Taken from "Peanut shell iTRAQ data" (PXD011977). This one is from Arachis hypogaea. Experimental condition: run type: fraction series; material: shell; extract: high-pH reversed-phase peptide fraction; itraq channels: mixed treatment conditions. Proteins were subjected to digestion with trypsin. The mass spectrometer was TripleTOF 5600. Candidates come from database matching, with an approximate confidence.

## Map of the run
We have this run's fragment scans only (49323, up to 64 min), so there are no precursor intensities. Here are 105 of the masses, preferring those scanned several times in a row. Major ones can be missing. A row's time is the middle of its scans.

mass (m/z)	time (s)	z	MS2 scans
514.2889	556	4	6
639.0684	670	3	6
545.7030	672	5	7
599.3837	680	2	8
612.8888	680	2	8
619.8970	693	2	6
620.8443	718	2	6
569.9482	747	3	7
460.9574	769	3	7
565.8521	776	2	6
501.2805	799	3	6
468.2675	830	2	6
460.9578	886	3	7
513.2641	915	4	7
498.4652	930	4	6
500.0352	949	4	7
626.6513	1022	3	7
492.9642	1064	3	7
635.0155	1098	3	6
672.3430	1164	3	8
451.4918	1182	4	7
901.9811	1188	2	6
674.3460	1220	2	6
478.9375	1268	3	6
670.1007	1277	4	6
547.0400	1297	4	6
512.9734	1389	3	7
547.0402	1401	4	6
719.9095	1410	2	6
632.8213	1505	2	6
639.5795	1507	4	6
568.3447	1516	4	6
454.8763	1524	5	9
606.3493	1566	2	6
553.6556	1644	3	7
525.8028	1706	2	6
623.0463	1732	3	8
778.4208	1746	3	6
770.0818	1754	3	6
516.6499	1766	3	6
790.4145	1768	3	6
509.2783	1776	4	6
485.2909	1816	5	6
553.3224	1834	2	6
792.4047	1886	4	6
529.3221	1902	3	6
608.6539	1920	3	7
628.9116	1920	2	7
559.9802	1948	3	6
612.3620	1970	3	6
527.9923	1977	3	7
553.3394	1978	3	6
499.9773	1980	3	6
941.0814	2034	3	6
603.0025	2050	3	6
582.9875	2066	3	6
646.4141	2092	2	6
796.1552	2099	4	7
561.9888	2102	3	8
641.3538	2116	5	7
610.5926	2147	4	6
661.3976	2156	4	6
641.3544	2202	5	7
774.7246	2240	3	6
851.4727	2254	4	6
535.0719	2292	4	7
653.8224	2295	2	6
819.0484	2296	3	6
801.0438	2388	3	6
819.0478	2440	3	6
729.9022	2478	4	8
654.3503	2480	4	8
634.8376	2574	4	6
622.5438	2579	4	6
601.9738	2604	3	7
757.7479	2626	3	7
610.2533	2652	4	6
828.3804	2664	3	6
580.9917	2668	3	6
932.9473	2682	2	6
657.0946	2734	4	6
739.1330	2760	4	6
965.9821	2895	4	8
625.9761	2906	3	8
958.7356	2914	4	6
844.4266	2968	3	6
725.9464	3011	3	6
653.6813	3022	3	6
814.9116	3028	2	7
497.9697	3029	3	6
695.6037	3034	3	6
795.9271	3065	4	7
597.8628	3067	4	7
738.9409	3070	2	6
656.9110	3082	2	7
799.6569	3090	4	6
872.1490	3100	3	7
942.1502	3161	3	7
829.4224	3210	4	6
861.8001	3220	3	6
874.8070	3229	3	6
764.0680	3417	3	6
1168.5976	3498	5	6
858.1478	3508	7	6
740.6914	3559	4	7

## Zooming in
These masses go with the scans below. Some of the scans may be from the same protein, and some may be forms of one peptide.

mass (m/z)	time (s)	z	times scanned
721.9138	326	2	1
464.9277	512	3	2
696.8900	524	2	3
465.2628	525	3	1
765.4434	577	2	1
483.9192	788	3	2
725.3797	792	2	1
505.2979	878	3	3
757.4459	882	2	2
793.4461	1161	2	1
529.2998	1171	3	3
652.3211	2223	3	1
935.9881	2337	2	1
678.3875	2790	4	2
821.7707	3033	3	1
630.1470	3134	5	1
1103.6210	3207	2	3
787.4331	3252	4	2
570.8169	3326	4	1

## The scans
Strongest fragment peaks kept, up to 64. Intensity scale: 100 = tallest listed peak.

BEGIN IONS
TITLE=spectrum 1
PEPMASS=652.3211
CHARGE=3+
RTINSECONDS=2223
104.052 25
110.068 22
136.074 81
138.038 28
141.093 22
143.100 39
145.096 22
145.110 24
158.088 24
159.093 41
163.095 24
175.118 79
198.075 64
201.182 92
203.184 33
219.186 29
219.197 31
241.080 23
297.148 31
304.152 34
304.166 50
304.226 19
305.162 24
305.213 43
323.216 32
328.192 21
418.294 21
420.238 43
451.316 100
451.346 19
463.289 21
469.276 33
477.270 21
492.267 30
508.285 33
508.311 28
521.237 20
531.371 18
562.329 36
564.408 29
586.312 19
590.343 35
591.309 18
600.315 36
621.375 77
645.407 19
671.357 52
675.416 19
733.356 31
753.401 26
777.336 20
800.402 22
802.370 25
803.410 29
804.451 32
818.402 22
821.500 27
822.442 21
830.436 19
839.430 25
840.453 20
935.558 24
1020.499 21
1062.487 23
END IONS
Match: no reliable match

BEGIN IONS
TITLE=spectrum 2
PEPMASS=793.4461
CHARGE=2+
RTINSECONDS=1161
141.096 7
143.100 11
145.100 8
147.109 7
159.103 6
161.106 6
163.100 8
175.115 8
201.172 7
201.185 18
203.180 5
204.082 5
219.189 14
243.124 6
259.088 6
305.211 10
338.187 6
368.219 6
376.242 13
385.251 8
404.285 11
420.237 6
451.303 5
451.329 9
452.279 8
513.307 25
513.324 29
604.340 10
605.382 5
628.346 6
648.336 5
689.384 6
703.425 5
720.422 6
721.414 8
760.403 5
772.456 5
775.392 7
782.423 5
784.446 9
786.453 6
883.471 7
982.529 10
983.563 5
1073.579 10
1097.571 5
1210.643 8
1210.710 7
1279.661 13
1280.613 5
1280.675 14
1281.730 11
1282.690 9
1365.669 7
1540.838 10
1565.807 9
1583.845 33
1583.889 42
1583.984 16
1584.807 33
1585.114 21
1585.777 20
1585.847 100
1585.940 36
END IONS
Match: [+304.2054]-ALDVTGPN[+0.9840]GAPLR
Estimated confidence: very high, 99%
Other possibilities: none in contention
Peak annotations: 305.211 = whole tag, 385.251 = y3, 513.307 = y5, 628.346 = y6, 703.425 = b4, 782.423 = y8, 784.446 = precursor-H2O++, 786.453 = b5-H2O, 883.471 = y9, 982.529 = y10, 1073.579 = b8, 1097.571 = y11, 1210.643 = y12, 1280.675 = b11-H2O

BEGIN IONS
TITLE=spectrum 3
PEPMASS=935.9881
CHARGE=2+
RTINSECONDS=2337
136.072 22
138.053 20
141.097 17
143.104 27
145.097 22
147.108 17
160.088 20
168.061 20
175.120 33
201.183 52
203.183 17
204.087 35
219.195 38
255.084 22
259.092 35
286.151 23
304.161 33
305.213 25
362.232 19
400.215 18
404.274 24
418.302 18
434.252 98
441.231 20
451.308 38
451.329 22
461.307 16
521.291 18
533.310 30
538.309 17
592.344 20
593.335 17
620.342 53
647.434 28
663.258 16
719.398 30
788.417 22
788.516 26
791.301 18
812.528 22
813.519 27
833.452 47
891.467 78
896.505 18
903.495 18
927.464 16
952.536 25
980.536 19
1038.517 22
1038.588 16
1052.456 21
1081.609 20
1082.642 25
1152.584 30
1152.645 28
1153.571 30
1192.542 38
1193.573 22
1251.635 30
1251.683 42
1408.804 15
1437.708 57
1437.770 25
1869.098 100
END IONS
Match: [+304.2054]-EWVNFPSSVAFQR
Estimated confidence: very high, 99%
Other possibilities: none in contention
Peak annotations: 175.120 = y1, 286.151 = y2-NH3, 305.213 = whole tag, 434.252 = b1, 521.291 = y4, 592.344 = a2, 620.342 = b2, 719.398 = b3, 833.452 = b4, 891.467 = y8, 927.464 = precursor-NH3++, 1038.517 = y9, 1152.584 = y10, 1251.635 = b8, 1437.708 = y12

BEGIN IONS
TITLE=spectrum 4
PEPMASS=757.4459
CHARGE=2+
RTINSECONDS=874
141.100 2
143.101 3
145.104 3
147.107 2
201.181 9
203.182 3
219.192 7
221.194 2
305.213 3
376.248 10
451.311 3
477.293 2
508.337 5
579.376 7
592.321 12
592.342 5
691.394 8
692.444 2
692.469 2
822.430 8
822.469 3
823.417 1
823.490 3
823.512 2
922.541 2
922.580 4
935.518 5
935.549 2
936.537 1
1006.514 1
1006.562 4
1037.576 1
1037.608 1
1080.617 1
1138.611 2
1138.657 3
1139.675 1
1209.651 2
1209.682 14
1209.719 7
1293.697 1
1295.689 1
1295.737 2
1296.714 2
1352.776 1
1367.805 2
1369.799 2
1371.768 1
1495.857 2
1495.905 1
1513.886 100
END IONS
Match: [+304.2054]-ATDVMIAGK[+304.2054]
Estimated confidence: very high, 99%
Other possibilities: none in contention
Peak annotations: 305.213 = whole tag, 376.248 = b1, 451.311 = y1, 477.293 = b2, 508.337 = y2, 579.376 = y3, 592.321 = b3, 691.394 = b4, 692.469 = y4, 822.430 = b5, 823.512 = y5, 922.580 = y6, 935.518 = b6, 1006.562 = b7, 1037.608 = y7, 1138.657 = y8, 1513.886 = precursor

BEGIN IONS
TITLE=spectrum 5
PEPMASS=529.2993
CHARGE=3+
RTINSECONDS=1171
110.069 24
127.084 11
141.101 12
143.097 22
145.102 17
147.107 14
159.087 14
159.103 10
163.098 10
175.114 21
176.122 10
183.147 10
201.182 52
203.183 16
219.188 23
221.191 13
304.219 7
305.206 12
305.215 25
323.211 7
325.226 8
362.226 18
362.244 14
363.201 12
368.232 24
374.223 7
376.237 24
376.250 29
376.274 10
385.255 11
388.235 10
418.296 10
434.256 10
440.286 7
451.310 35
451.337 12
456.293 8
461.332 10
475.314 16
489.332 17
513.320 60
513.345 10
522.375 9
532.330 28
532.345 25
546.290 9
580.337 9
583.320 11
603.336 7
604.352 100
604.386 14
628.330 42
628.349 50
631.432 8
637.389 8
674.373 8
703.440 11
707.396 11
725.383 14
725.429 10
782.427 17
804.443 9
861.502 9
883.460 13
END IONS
Same neutral mass as scan 2, at another charge and at about the same time. The peaks in common include scan 2's b4, y3, y5, y6, y8 and y9.
Match: [+304.2054]-ALDVTGPN[+0.9840]GAPLR
Estimated confidence: very high, 99%
Other possibilities: none in contention
Peak annotations: 305.215 = whole tag, 363.201 = y7++, 368.232 = y3-NH3, 376.250 = b1, 385.255 = y3, 456.293 = y4, 461.332 = a2, 489.332 = b2, 513.320 = y5, 604.352 = b3, 628.349 = y6, 703.440 = b4, 725.383 = y7, 782.427 = y8, 861.502 = b6, 883.460 = y9

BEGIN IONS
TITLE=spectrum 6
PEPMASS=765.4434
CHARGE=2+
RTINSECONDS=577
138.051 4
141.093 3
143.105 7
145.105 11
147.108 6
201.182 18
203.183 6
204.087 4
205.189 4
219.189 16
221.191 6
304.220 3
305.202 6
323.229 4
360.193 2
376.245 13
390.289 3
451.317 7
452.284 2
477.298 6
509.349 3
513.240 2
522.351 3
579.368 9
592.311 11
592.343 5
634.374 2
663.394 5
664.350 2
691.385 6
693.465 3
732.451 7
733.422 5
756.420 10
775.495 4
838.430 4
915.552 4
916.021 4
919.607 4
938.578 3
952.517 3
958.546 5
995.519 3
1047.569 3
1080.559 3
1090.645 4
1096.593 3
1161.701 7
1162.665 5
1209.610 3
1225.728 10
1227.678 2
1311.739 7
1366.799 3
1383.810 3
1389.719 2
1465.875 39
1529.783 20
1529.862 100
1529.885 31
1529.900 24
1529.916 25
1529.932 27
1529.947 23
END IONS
Relative to scan 4, the neutral mass is about 15.99 Da heavier. Recurring here: scan 4's b1, b2, b4, y1 and y3. Moved by the same mass: scan 4's b5 to 838.430, y6 to 938.578.
Match: [+304.2054]-ATDVM[+15.9949]IAGK[+304.2054]
Estimated confidence: high, 90%
Other possibilities: none in contention
Peak annotations: 376.245 = b1, 451.317 = y1, 477.298 = b2, 579.368 = y3, 663.394 = a4, 691.385 = b4, 775.495 = y5-CH4SO, 838.430 = b5, 938.578 = y6, 958.546 = b7-CH4SO, 1090.645 = y8-CH4SO, 1529.885 = precursor

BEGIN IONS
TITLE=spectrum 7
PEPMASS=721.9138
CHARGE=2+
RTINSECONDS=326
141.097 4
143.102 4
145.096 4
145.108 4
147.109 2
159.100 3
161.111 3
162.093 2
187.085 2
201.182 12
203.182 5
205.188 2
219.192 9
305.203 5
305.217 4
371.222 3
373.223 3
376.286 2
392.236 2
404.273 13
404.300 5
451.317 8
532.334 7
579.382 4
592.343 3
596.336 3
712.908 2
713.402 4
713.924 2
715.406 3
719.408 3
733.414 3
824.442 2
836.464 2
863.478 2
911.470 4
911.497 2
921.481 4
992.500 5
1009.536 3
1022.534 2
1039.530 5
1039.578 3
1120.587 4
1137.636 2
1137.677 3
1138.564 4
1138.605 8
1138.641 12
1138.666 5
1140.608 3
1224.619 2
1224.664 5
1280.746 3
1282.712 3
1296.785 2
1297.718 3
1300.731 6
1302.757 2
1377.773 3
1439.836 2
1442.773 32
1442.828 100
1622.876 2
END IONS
Match: [+304.2054]-VQSNMGAK[+304.2054]
Estimated confidence: very high, 99%
Other possibilities: none in contention
Peak annotations: 376.286 = a1, 404.273 = b1, 451.317 = y1, 532.334 = b2, 579.382 = y3, 712.908 = precursor-H2O++, 713.402 = precursor-NH3++, 715.406 = b4-H2O, 733.414 = b4, 911.497 = y6, 921.481 = b6, 992.500 = b7, 1022.534 = y7-NH3, 1039.530 = y7, 1442.828 = precursor

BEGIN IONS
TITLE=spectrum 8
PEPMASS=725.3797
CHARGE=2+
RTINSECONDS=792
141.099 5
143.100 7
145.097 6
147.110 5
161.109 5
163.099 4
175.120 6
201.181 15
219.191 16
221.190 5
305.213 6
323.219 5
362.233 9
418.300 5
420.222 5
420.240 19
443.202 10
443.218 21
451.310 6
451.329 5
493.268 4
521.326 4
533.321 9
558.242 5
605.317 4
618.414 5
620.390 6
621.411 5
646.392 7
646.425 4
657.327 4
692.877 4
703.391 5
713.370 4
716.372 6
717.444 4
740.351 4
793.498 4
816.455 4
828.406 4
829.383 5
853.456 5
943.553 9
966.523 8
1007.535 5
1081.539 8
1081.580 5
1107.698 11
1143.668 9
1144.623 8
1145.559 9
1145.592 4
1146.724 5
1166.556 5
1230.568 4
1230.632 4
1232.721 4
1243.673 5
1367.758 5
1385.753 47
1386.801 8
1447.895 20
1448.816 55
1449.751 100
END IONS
Match: [+304.2054]-DIIM[+15.9949]VDHMR
Estimated confidence: high, 90%
Other possibilities: none in contention
Peak annotations: 175.120 = y1, 305.213 = whole tag, 420.240 = b1, 443.218 = y3, 533.321 = b2, 558.242 = y4, 618.414 = a3, 657.327 = y5, 716.372 = precursor-H2O++, 740.351 = y6-CH4SO, 966.523 = y8-CH4SO, 1007.535 = b6, 1449.751 = precursor

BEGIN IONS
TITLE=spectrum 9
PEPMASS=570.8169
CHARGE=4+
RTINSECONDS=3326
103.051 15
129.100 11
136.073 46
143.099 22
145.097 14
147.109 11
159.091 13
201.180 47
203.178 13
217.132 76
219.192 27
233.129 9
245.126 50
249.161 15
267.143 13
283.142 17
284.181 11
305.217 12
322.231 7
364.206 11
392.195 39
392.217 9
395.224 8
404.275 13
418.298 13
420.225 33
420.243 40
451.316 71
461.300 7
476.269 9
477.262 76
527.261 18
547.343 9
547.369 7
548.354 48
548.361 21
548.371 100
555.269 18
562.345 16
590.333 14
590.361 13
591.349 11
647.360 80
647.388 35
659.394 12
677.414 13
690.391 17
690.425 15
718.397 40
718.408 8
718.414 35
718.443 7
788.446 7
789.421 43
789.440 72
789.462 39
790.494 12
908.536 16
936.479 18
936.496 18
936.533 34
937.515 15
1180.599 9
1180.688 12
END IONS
Match: [+304.2054]-DGLGAAFPFFYIEPK[+304.2054]
Estimated confidence: very high, 99%
Other possibilities: none in contention
Peak annotations: 136.073 = imm. Y, 392.195 = int. FPF, 420.243 = b1, 451.316 = y1, 477.262 = b2, 548.371 = y2, 562.345 = a3, 647.360 = b4, 659.394 = y3-H2O, 677.414 = y3, 718.408 = b5, 789.440 = b6, 790.494 = y4, 936.496 = b7, 936.533 = y5-NH3

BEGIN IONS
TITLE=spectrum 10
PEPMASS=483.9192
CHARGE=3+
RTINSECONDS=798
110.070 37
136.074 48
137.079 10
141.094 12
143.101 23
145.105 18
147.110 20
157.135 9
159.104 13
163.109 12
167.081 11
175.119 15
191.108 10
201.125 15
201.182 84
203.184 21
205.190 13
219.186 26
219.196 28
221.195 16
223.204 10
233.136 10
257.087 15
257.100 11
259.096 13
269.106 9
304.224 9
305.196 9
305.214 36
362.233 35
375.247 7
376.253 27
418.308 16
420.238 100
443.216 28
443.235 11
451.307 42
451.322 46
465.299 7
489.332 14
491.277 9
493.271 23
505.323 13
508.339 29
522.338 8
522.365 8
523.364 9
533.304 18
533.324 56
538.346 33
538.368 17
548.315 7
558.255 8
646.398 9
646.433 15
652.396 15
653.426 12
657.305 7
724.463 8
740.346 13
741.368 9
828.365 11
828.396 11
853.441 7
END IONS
The same neutral mass as scan 8, at another charge and at about the same time. The peaks in common include scan 8's b1, b2, y1, y3 and y4.
Match: [+304.2054]-DIIM[+15.9949]VDHMR
Estimated confidence: very high, 99%
Other possibilities: none in contention
Peak annotations: 110.070 = imm. H, 175.119 = y1, 305.214 = whole tag, 420.238 = b1, 443.216 = y3, 505.323 = a2, 533.324 = b2, 558.255 = y4, 646.398 = b3, 657.305 = y5, 740.346 = y6-CH4SO

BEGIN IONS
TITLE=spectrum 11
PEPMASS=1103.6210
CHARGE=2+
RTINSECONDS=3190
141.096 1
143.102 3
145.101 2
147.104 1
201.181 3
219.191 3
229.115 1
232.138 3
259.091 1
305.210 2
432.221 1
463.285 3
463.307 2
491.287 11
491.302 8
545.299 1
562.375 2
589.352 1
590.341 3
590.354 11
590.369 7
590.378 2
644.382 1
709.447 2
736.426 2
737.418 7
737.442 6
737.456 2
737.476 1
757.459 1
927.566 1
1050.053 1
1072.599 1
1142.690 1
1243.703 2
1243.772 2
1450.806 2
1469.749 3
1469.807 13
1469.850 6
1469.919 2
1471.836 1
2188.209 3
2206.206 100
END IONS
Match: [+304.2054]-WVFPETNTGIIVLAEGR
Estimated confidence: very high, 99%
Other possibilities: none in contention
Peak annotations: 232.138 = y2, 432.221 = y4, 491.287 = b1, 545.299 = y5, 562.375 = a2, 590.354 = b2, 644.382 = y6, 709.447 = a3, 737.418 = b3, 757.459 = y7, 927.566 = y9, 1243.703 = y12, 1469.807 = y14

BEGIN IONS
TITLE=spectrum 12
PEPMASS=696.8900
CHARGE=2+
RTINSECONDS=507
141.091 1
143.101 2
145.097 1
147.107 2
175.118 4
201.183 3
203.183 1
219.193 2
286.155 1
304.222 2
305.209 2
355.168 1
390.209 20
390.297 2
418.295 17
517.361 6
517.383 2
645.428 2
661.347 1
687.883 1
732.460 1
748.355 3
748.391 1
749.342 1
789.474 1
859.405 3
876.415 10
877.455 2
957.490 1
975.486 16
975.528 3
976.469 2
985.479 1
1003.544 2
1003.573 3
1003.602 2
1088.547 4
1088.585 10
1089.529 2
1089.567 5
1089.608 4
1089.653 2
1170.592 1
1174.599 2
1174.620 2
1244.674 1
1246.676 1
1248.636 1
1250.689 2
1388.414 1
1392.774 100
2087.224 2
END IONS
Match: [+304.2054]-LVQSGVDSGAR
Estimated confidence: very high, 99%
Other possibilities: none in contention
Peak annotations: 175.118 = y1, 286.155 = y3-NH3, 390.209 = y4, 390.297 = a1, 418.295 = b1, 517.361 = b2, 645.428 = b3, 687.883 = precursor-H2O++, 732.460 = b4, 748.355 = y8, 789.474 = b5, 876.415 = y9, 975.486 = y10, 1003.573 = b7, 1392.774 = precursor

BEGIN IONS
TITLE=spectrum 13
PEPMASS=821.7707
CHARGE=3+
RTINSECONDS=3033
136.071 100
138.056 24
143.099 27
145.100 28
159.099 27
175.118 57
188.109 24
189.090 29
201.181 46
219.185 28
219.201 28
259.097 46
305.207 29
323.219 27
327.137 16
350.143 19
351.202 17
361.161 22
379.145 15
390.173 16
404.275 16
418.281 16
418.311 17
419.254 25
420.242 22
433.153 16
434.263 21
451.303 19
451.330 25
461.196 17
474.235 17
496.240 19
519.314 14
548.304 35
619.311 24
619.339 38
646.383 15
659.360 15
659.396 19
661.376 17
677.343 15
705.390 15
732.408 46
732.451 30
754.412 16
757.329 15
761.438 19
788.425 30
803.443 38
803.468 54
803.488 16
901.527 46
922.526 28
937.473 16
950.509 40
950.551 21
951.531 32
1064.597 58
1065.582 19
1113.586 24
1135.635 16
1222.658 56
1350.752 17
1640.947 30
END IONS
Match: [+304.2054]-NEAIAFYQSAYIENVTGLR
Estimated confidence: very high, 99%
Other possibilities: none in contention
Peak annotations: 175.118 = y1, 419.254 = b1, 548.304 = b2, 619.339 = b3, 659.396 = y6, 732.408 = b4, 788.425 = y7, 803.468 = b5, 901.527 = y8, 922.526 = a6, 950.509 = b6, 1113.586 = b7, 1222.658 = y11

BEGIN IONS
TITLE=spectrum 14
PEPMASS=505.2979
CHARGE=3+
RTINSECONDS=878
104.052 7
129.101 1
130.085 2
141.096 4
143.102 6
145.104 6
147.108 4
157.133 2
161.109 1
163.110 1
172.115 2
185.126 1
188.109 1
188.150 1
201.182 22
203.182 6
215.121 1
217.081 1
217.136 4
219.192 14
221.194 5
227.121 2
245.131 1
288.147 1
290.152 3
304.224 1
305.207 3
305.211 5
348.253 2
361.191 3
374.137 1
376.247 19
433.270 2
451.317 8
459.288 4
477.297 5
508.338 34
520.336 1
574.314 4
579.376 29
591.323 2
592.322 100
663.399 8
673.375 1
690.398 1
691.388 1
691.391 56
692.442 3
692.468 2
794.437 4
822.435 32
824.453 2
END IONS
The same neutral mass as scan 4, at another charge and at about the same time. The peaks in common include that scan's b1, b2, b3, b4, b5, y1, y2 and y3.
Match: [+304.2054]-ATDVMIAGK[+304.2054]
Estimated confidence: very high, 99%
Other possibilities: none in contention
Peak annotations: 104.052 = imm. M, 157.133 = int. IA-CO, 185.126 = int. IA, 217.081 = int. TD, 217.136 = int. MI-CO, 245.131 = int. MI, 305.211 = whole tag, 348.253 = a1, 376.247 = b1, 451.317 = y1, 459.288 = b2-H2O, 477.297 = b2, 508.338 = y2, 574.314 = b3-H2O, 579.376 = y3, 592.322 = b3, 663.399 = a4, 673.375 = b4-H2O, 691.391 = b4, 794.437 = a5, 822.435 = b5

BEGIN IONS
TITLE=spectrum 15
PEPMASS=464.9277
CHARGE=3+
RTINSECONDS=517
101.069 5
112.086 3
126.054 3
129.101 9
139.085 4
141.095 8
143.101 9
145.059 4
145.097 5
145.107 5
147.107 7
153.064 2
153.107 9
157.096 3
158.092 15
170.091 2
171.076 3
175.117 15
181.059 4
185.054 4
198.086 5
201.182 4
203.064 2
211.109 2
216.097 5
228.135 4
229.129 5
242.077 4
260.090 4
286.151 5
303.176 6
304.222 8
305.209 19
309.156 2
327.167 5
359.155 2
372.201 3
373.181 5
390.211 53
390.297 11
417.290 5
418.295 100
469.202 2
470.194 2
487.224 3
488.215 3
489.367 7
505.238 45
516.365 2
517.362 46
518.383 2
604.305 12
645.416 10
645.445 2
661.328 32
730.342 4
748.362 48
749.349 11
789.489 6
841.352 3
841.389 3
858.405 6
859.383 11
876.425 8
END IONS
Same neutral mass as scan 12, at another charge and at about the same time. Shared peaks include scan 12's b1, b2, b3, b5, y1, y4, y8 and y9.
Match: [+304.2054]-LVQSGVDSGAR
Estimated confidence: very high, 99%
Other possibilities: none in contention
Peak annotations: 112.086 = imm. R-NH3, 129.101 = int. GV-CO, 145.059 = int. SG, 157.096 = int. GV, 158.092 = y1-NH3, 175.117 = y1, 198.086 = int. QS-H2O, 216.097 = int. QS, 228.135 = int. VQ, 229.129 = y2-NH3, 242.077 = int. DSG-H2O, 260.090 = int. DSG, 286.151 = y3-NH3, 303.176 = y3, 359.155 = int. SGVD, 372.201 = y4-H2O, 373.181 = y4-NH3, 390.211 = y4, 390.297 = a1, 418.295 = b1, 487.224 = y5-H2O, 488.215 = y5-NH3, 489.367 = a2, 505.238 = y5, 517.362 = b2, 604.305 = y6, 645.416 = b3, 661.328 = y7, 730.342 = y8-H2O, 748.362 = y8, 789.489 = b5, 858.405 = y9-H2O, 859.383 = y9-NH3, 876.425 = y9

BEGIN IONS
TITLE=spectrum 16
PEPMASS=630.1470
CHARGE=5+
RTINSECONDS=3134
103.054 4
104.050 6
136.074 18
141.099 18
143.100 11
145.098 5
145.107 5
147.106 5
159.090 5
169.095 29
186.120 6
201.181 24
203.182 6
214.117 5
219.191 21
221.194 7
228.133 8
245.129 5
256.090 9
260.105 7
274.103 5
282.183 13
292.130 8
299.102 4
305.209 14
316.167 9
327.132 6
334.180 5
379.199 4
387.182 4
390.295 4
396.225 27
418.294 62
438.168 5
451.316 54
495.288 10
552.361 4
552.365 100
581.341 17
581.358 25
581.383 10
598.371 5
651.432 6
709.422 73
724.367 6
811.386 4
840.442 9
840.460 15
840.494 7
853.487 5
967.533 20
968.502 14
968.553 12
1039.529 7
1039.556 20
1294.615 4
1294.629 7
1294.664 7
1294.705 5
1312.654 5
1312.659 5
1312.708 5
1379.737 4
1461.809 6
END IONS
Match: [+304.2054]-LYQMQAN[+0.9840]GTLLFPAINVNDSVTK[+304.2054]
Estimated confidence: high, 90%
Other possibilities: none in contention
Peak annotations: 104.050 = imm. M, 136.074 = imm. Y, 169.095 = int. PA, 214.117 = int. NV, 228.133 = int. IN, 245.129 = int. FP, 256.090 = int. N[+0.9840]GT-H2O, 260.105 = int. QM, 274.103 = int. N[+0.9840]GT, 292.130 = int. YQ, 316.167 = int. FPA, 390.295 = a1, 396.225 = int. PAIN, 418.294 = b1, 451.316 = y1, 495.288 = int. PAINV, 552.365 = y2, 581.358 = b2, 651.432 = y3, 709.422 = b3, 840.460 = b4, 853.487 = y5, 967.533 = y6, 968.502 = b5, 968.553 = y15++, 1039.556 = b6, 1294.629 = b9-H2O, 1312.654 = b9, 1461.809 = y11

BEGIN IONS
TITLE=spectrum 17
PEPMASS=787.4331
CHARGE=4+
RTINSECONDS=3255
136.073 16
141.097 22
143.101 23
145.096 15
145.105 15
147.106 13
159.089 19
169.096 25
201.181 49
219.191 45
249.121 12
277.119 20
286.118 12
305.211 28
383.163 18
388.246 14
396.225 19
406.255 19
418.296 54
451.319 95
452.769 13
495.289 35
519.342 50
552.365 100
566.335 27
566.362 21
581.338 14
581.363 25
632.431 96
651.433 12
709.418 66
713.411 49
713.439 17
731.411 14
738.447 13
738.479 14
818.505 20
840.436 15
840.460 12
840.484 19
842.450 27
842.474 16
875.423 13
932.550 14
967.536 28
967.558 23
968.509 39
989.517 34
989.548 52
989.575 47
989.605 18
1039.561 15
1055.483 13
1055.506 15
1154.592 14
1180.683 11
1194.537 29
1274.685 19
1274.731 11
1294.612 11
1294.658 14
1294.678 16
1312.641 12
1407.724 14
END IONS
The same neutral mass as scan 16, in a different charge state, but 2 min later. Shared peaks include that scan's b4, b5, b6, b9, y1, y2, y3 and y6.
Match: [+304.2054]-LYQMQAN[+0.9840]GTLLFPAINVNDSVTK[+304.2054]
Estimated confidence: high, 90%
Other possibilities: none in contention
Peak annotations: 136.073 = imm. Y, 305.211 = whole tag, 396.225 = int. PAIN, 418.296 = b1, 451.319 = y1, 495.289 = int. PAINV, 552.365 = y2, 581.363 = b2, 651.433 = y3, 709.418 = b3, 731.411 = y11++, 738.479 = y4, 840.460 = b4, 967.536 = y6, 968.509 = b5, 1039.561 = b6, 1154.592 = b7, 1274.685 = y21-H2O++, 1294.658 = b9-H2O, 1312.641 = b9, 1407.724 = b10-H2O

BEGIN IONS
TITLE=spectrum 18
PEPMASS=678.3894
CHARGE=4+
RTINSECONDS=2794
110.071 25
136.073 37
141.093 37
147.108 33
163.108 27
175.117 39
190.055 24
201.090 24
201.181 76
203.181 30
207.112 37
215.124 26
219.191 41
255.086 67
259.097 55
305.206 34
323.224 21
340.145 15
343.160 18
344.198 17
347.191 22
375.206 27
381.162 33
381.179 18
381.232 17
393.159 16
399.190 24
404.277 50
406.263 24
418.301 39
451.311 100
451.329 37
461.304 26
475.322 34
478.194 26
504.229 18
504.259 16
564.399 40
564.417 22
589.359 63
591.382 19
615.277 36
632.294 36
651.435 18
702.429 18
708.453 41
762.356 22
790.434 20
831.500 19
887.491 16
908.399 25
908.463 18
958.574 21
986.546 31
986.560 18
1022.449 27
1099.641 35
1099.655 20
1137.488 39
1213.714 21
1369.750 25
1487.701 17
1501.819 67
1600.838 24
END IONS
Match: [+304.2054]-REEAPVINSSNVFAALGSLK[+304.2054]
Estimated confidence: very high, 99%
Other possibilities: none in contention
Peak annotations: 451.311 = y1, 564.399 = y2, 651.435 = y3, 708.453 = y4, 790.434 = b4, 887.491 = b5, 986.560 = b6, 1099.641 = b7, 1369.750 = b10-H2O, 1501.819 = b11, 1600.838 = b12

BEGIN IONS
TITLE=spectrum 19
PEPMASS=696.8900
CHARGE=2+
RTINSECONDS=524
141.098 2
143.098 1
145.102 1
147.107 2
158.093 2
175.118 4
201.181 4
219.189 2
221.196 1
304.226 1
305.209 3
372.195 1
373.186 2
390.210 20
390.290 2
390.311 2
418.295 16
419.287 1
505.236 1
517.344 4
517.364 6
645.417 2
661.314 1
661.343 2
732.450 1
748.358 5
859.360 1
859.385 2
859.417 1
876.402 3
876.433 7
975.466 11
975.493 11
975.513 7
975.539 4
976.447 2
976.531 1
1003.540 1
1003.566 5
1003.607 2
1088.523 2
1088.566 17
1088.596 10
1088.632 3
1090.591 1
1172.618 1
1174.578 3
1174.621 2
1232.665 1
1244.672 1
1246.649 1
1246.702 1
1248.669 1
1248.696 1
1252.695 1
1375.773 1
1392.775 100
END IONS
Same precursor as scan 12 and at about the same time. Shared peaks include scan 12's b3, b4, b7, y1, y4, y8, y9 and y10.
Match: [+304.2054]-LVQSGVDSGAR
Estimated confidence: very high, 99%
Other possibilities: none in contention
Peak annotations: 158.093 = y1-NH3, 175.118 = y1, 305.209 = whole tag, 372.195 = y4-H2O, 373.186 = y4-NH3, 390.210 = y4, 418.295 = b1, 505.236 = y5, 517.364 = b2, 645.417 = b3, 661.314 = y7, 732.450 = b4, 748.358 = y8, 859.385 = y9-NH3, 876.402 = y9, 975.493 = y10, 1003.566 = b7, 1090.591 = b8, 1392.775 = precursor

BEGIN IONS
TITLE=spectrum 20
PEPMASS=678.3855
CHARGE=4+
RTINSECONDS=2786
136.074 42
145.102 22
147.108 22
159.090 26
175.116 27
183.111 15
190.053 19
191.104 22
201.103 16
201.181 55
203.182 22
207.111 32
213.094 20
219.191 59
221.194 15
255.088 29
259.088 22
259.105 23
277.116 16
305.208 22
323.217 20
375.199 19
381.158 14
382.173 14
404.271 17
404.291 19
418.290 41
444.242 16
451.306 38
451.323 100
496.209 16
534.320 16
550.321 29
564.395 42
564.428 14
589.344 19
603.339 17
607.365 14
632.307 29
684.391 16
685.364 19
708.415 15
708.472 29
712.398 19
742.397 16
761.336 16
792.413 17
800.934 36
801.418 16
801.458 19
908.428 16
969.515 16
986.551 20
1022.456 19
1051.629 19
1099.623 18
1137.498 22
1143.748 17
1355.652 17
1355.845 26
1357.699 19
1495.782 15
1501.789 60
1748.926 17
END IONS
The same precursor as scan 18 and at about the same time. The peaks in common include that scan's b6, b7, b11, y1 and y2.
Match: [+304.2054]-REEAPVINSSNVFAALGSLK[+304.2054]
Estimated confidence: high, 90%
Other possibilities: none in contention
Peak annotations: 305.208 = whole tag, 444.242 = b5++, 451.323 = y1, 550.321 = b7++, 564.395 = y2, 685.364 = b10-H2O++, 742.397 = b11-H2O++, 792.413 = b12-NH3++, 800.934 = b12++, 969.515 = b6-NH3, 986.551 = b6, 1099.623 = b7, 1501.789 = b11

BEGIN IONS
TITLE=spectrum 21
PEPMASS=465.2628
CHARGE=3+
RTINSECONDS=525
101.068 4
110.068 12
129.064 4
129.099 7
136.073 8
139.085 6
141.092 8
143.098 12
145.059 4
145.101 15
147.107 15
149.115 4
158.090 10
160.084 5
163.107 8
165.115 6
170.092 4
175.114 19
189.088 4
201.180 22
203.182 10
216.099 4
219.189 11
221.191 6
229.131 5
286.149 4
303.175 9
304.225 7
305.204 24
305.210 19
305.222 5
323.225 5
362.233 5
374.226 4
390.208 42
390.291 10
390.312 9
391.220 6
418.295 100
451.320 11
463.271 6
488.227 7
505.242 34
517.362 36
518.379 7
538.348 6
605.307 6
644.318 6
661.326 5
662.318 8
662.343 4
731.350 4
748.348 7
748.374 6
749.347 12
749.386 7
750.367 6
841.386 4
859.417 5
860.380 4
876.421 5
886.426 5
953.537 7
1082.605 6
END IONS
Match: [+304.2054]-LVQSGVDSGAR picked at isotope +1
Estimated confidence: very high, 98%
Other possibilities: none in contention
Peak annotations: 158.090 = y1-NH3, 229.131 = y2-NH3, 286.149 = y3-NH3, 303.175 = y3, 305.210 = whole tag, 390.208 = y4, 418.295 = b1, 505.242 = y5, 517.362 = b2, 661.326 = y7, 748.348 = y8, 749.347 = y8 isotope, 876.421 = y9

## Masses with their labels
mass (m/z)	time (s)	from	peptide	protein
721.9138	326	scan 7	[+304.2054]-VQSNMGAK[+304.2054]	methylmalonate-semialdehyde dehydrogenase (CoA acylating) (A0A444ZX37)
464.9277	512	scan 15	[+304.2054]-LVQSGVDSGAR	methylmalonate-semialdehyde dehydrogenase (CoA acylating) (A0A444ZX37)
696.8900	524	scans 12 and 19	[+304.2054]-LVQSGVDSGAR	methylmalonate-semialdehyde dehydrogenase (CoA acylating) (A0A444ZX37)
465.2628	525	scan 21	[+304.2054]-LVQSGVDSGAR picked at isotope +1	methylmalonate-semialdehyde dehydrogenase (CoA acylating) (A0A444ZX37)
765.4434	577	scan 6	[+304.2054]-ATDVM[+15.9949]IAGK[+304.2054]	Adenosylhomocysteinase (A0A444ZRU7)
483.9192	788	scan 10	[+304.2054]-DIIM[+15.9949]VDHMR	Adenosylhomocysteinase (A0A444ZRU7)
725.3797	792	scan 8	[+304.2054]-DIIM[+15.9949]VDHMR	Adenosylhomocysteinase (A0A444ZRU7)
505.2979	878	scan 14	[+304.2054]-ATDVMIAGK[+304.2054]	Adenosylhomocysteinase (A0A444ZRU7)
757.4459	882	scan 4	[+304.2054]-ATDVMIAGK[+304.2054]	Adenosylhomocysteinase (A0A444ZRU7)
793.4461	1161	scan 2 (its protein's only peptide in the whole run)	[+304.2054]-ALDVTGPN[+0.9840]GAPLR	Uncharacterized protein (A0A444WUJ2) (rests on one peptide)
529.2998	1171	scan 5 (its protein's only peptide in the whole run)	[+304.2054]-ALDVTGPN[+0.9840]GAPLR	Uncharacterized protein (A0A444WUJ2) (rests on one peptide)
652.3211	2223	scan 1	unknown	-
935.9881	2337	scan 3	[+304.2054]-EWVNFPSSVAFQR	UDP-rhamnose:rhamnosyltransferase 1 (A0A445ABX8)
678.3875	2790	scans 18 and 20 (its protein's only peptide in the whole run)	[+304.2054]-REEAPVINSSNVFAALGSLK[+304.2054]	Uncharacterized protein (A0A445EM91) (rests on one peptide)
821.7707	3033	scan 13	[+304.2054]-NEAIAFYQSAYIENVTGLR	UDP-rhamnose:rhamnosyltransferase 1 (A0A445ABX8)
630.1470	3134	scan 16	[+304.2054]-LYQMQAN[+0.9840]GTLLFPAINVNDSVTK[+304.2054]	Adenosylhomocysteinase (A0A444ZRU7)
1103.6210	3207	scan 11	[+304.2054]-WVFPETNTGIIVLAEGR	Adenosylhomocysteinase (A0A444ZRU7)
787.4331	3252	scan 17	[+304.2054]-LYQMQAN[+0.9840]GTLLFPAINVNDSVTK[+304.2054]	Adenosylhomocysteinase (A0A444ZRU7)
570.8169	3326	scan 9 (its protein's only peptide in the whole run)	[+304.2054]-DGLGAAFPFFYIEPK[+304.2054]	Hydroxyproline O-arabinosyltransferase-like domain-containing protein (A0A444YV49) (rests on one peptide)

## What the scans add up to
- Scans 3 and 13: 2 peptides of UDP-rhamnose:rhamnosyltransferase 1 (Ahy_B02g057372, A0A445ABX8). These scans cover residues 170-201 of its 459 residues.
- Scans 4, 6, 8, 10, 11, 14, 16 and 17: 4 peptides of Adenosylhomocysteinase (Ahy_B03g061767, A0A444ZRU7). These scans cover residues 213-235, 255-263, 329-337 and 378-394 of its 485 residues.
- Scans 7, 12, 15, 19 and 21: 2 peptides of methylmalonate-semialdehyde dehydrogenase (CoA acylating) (Ahy_B03g063331, A0A444ZX37). These scans cover residues 283-290 and 373-383 of its 539 residues.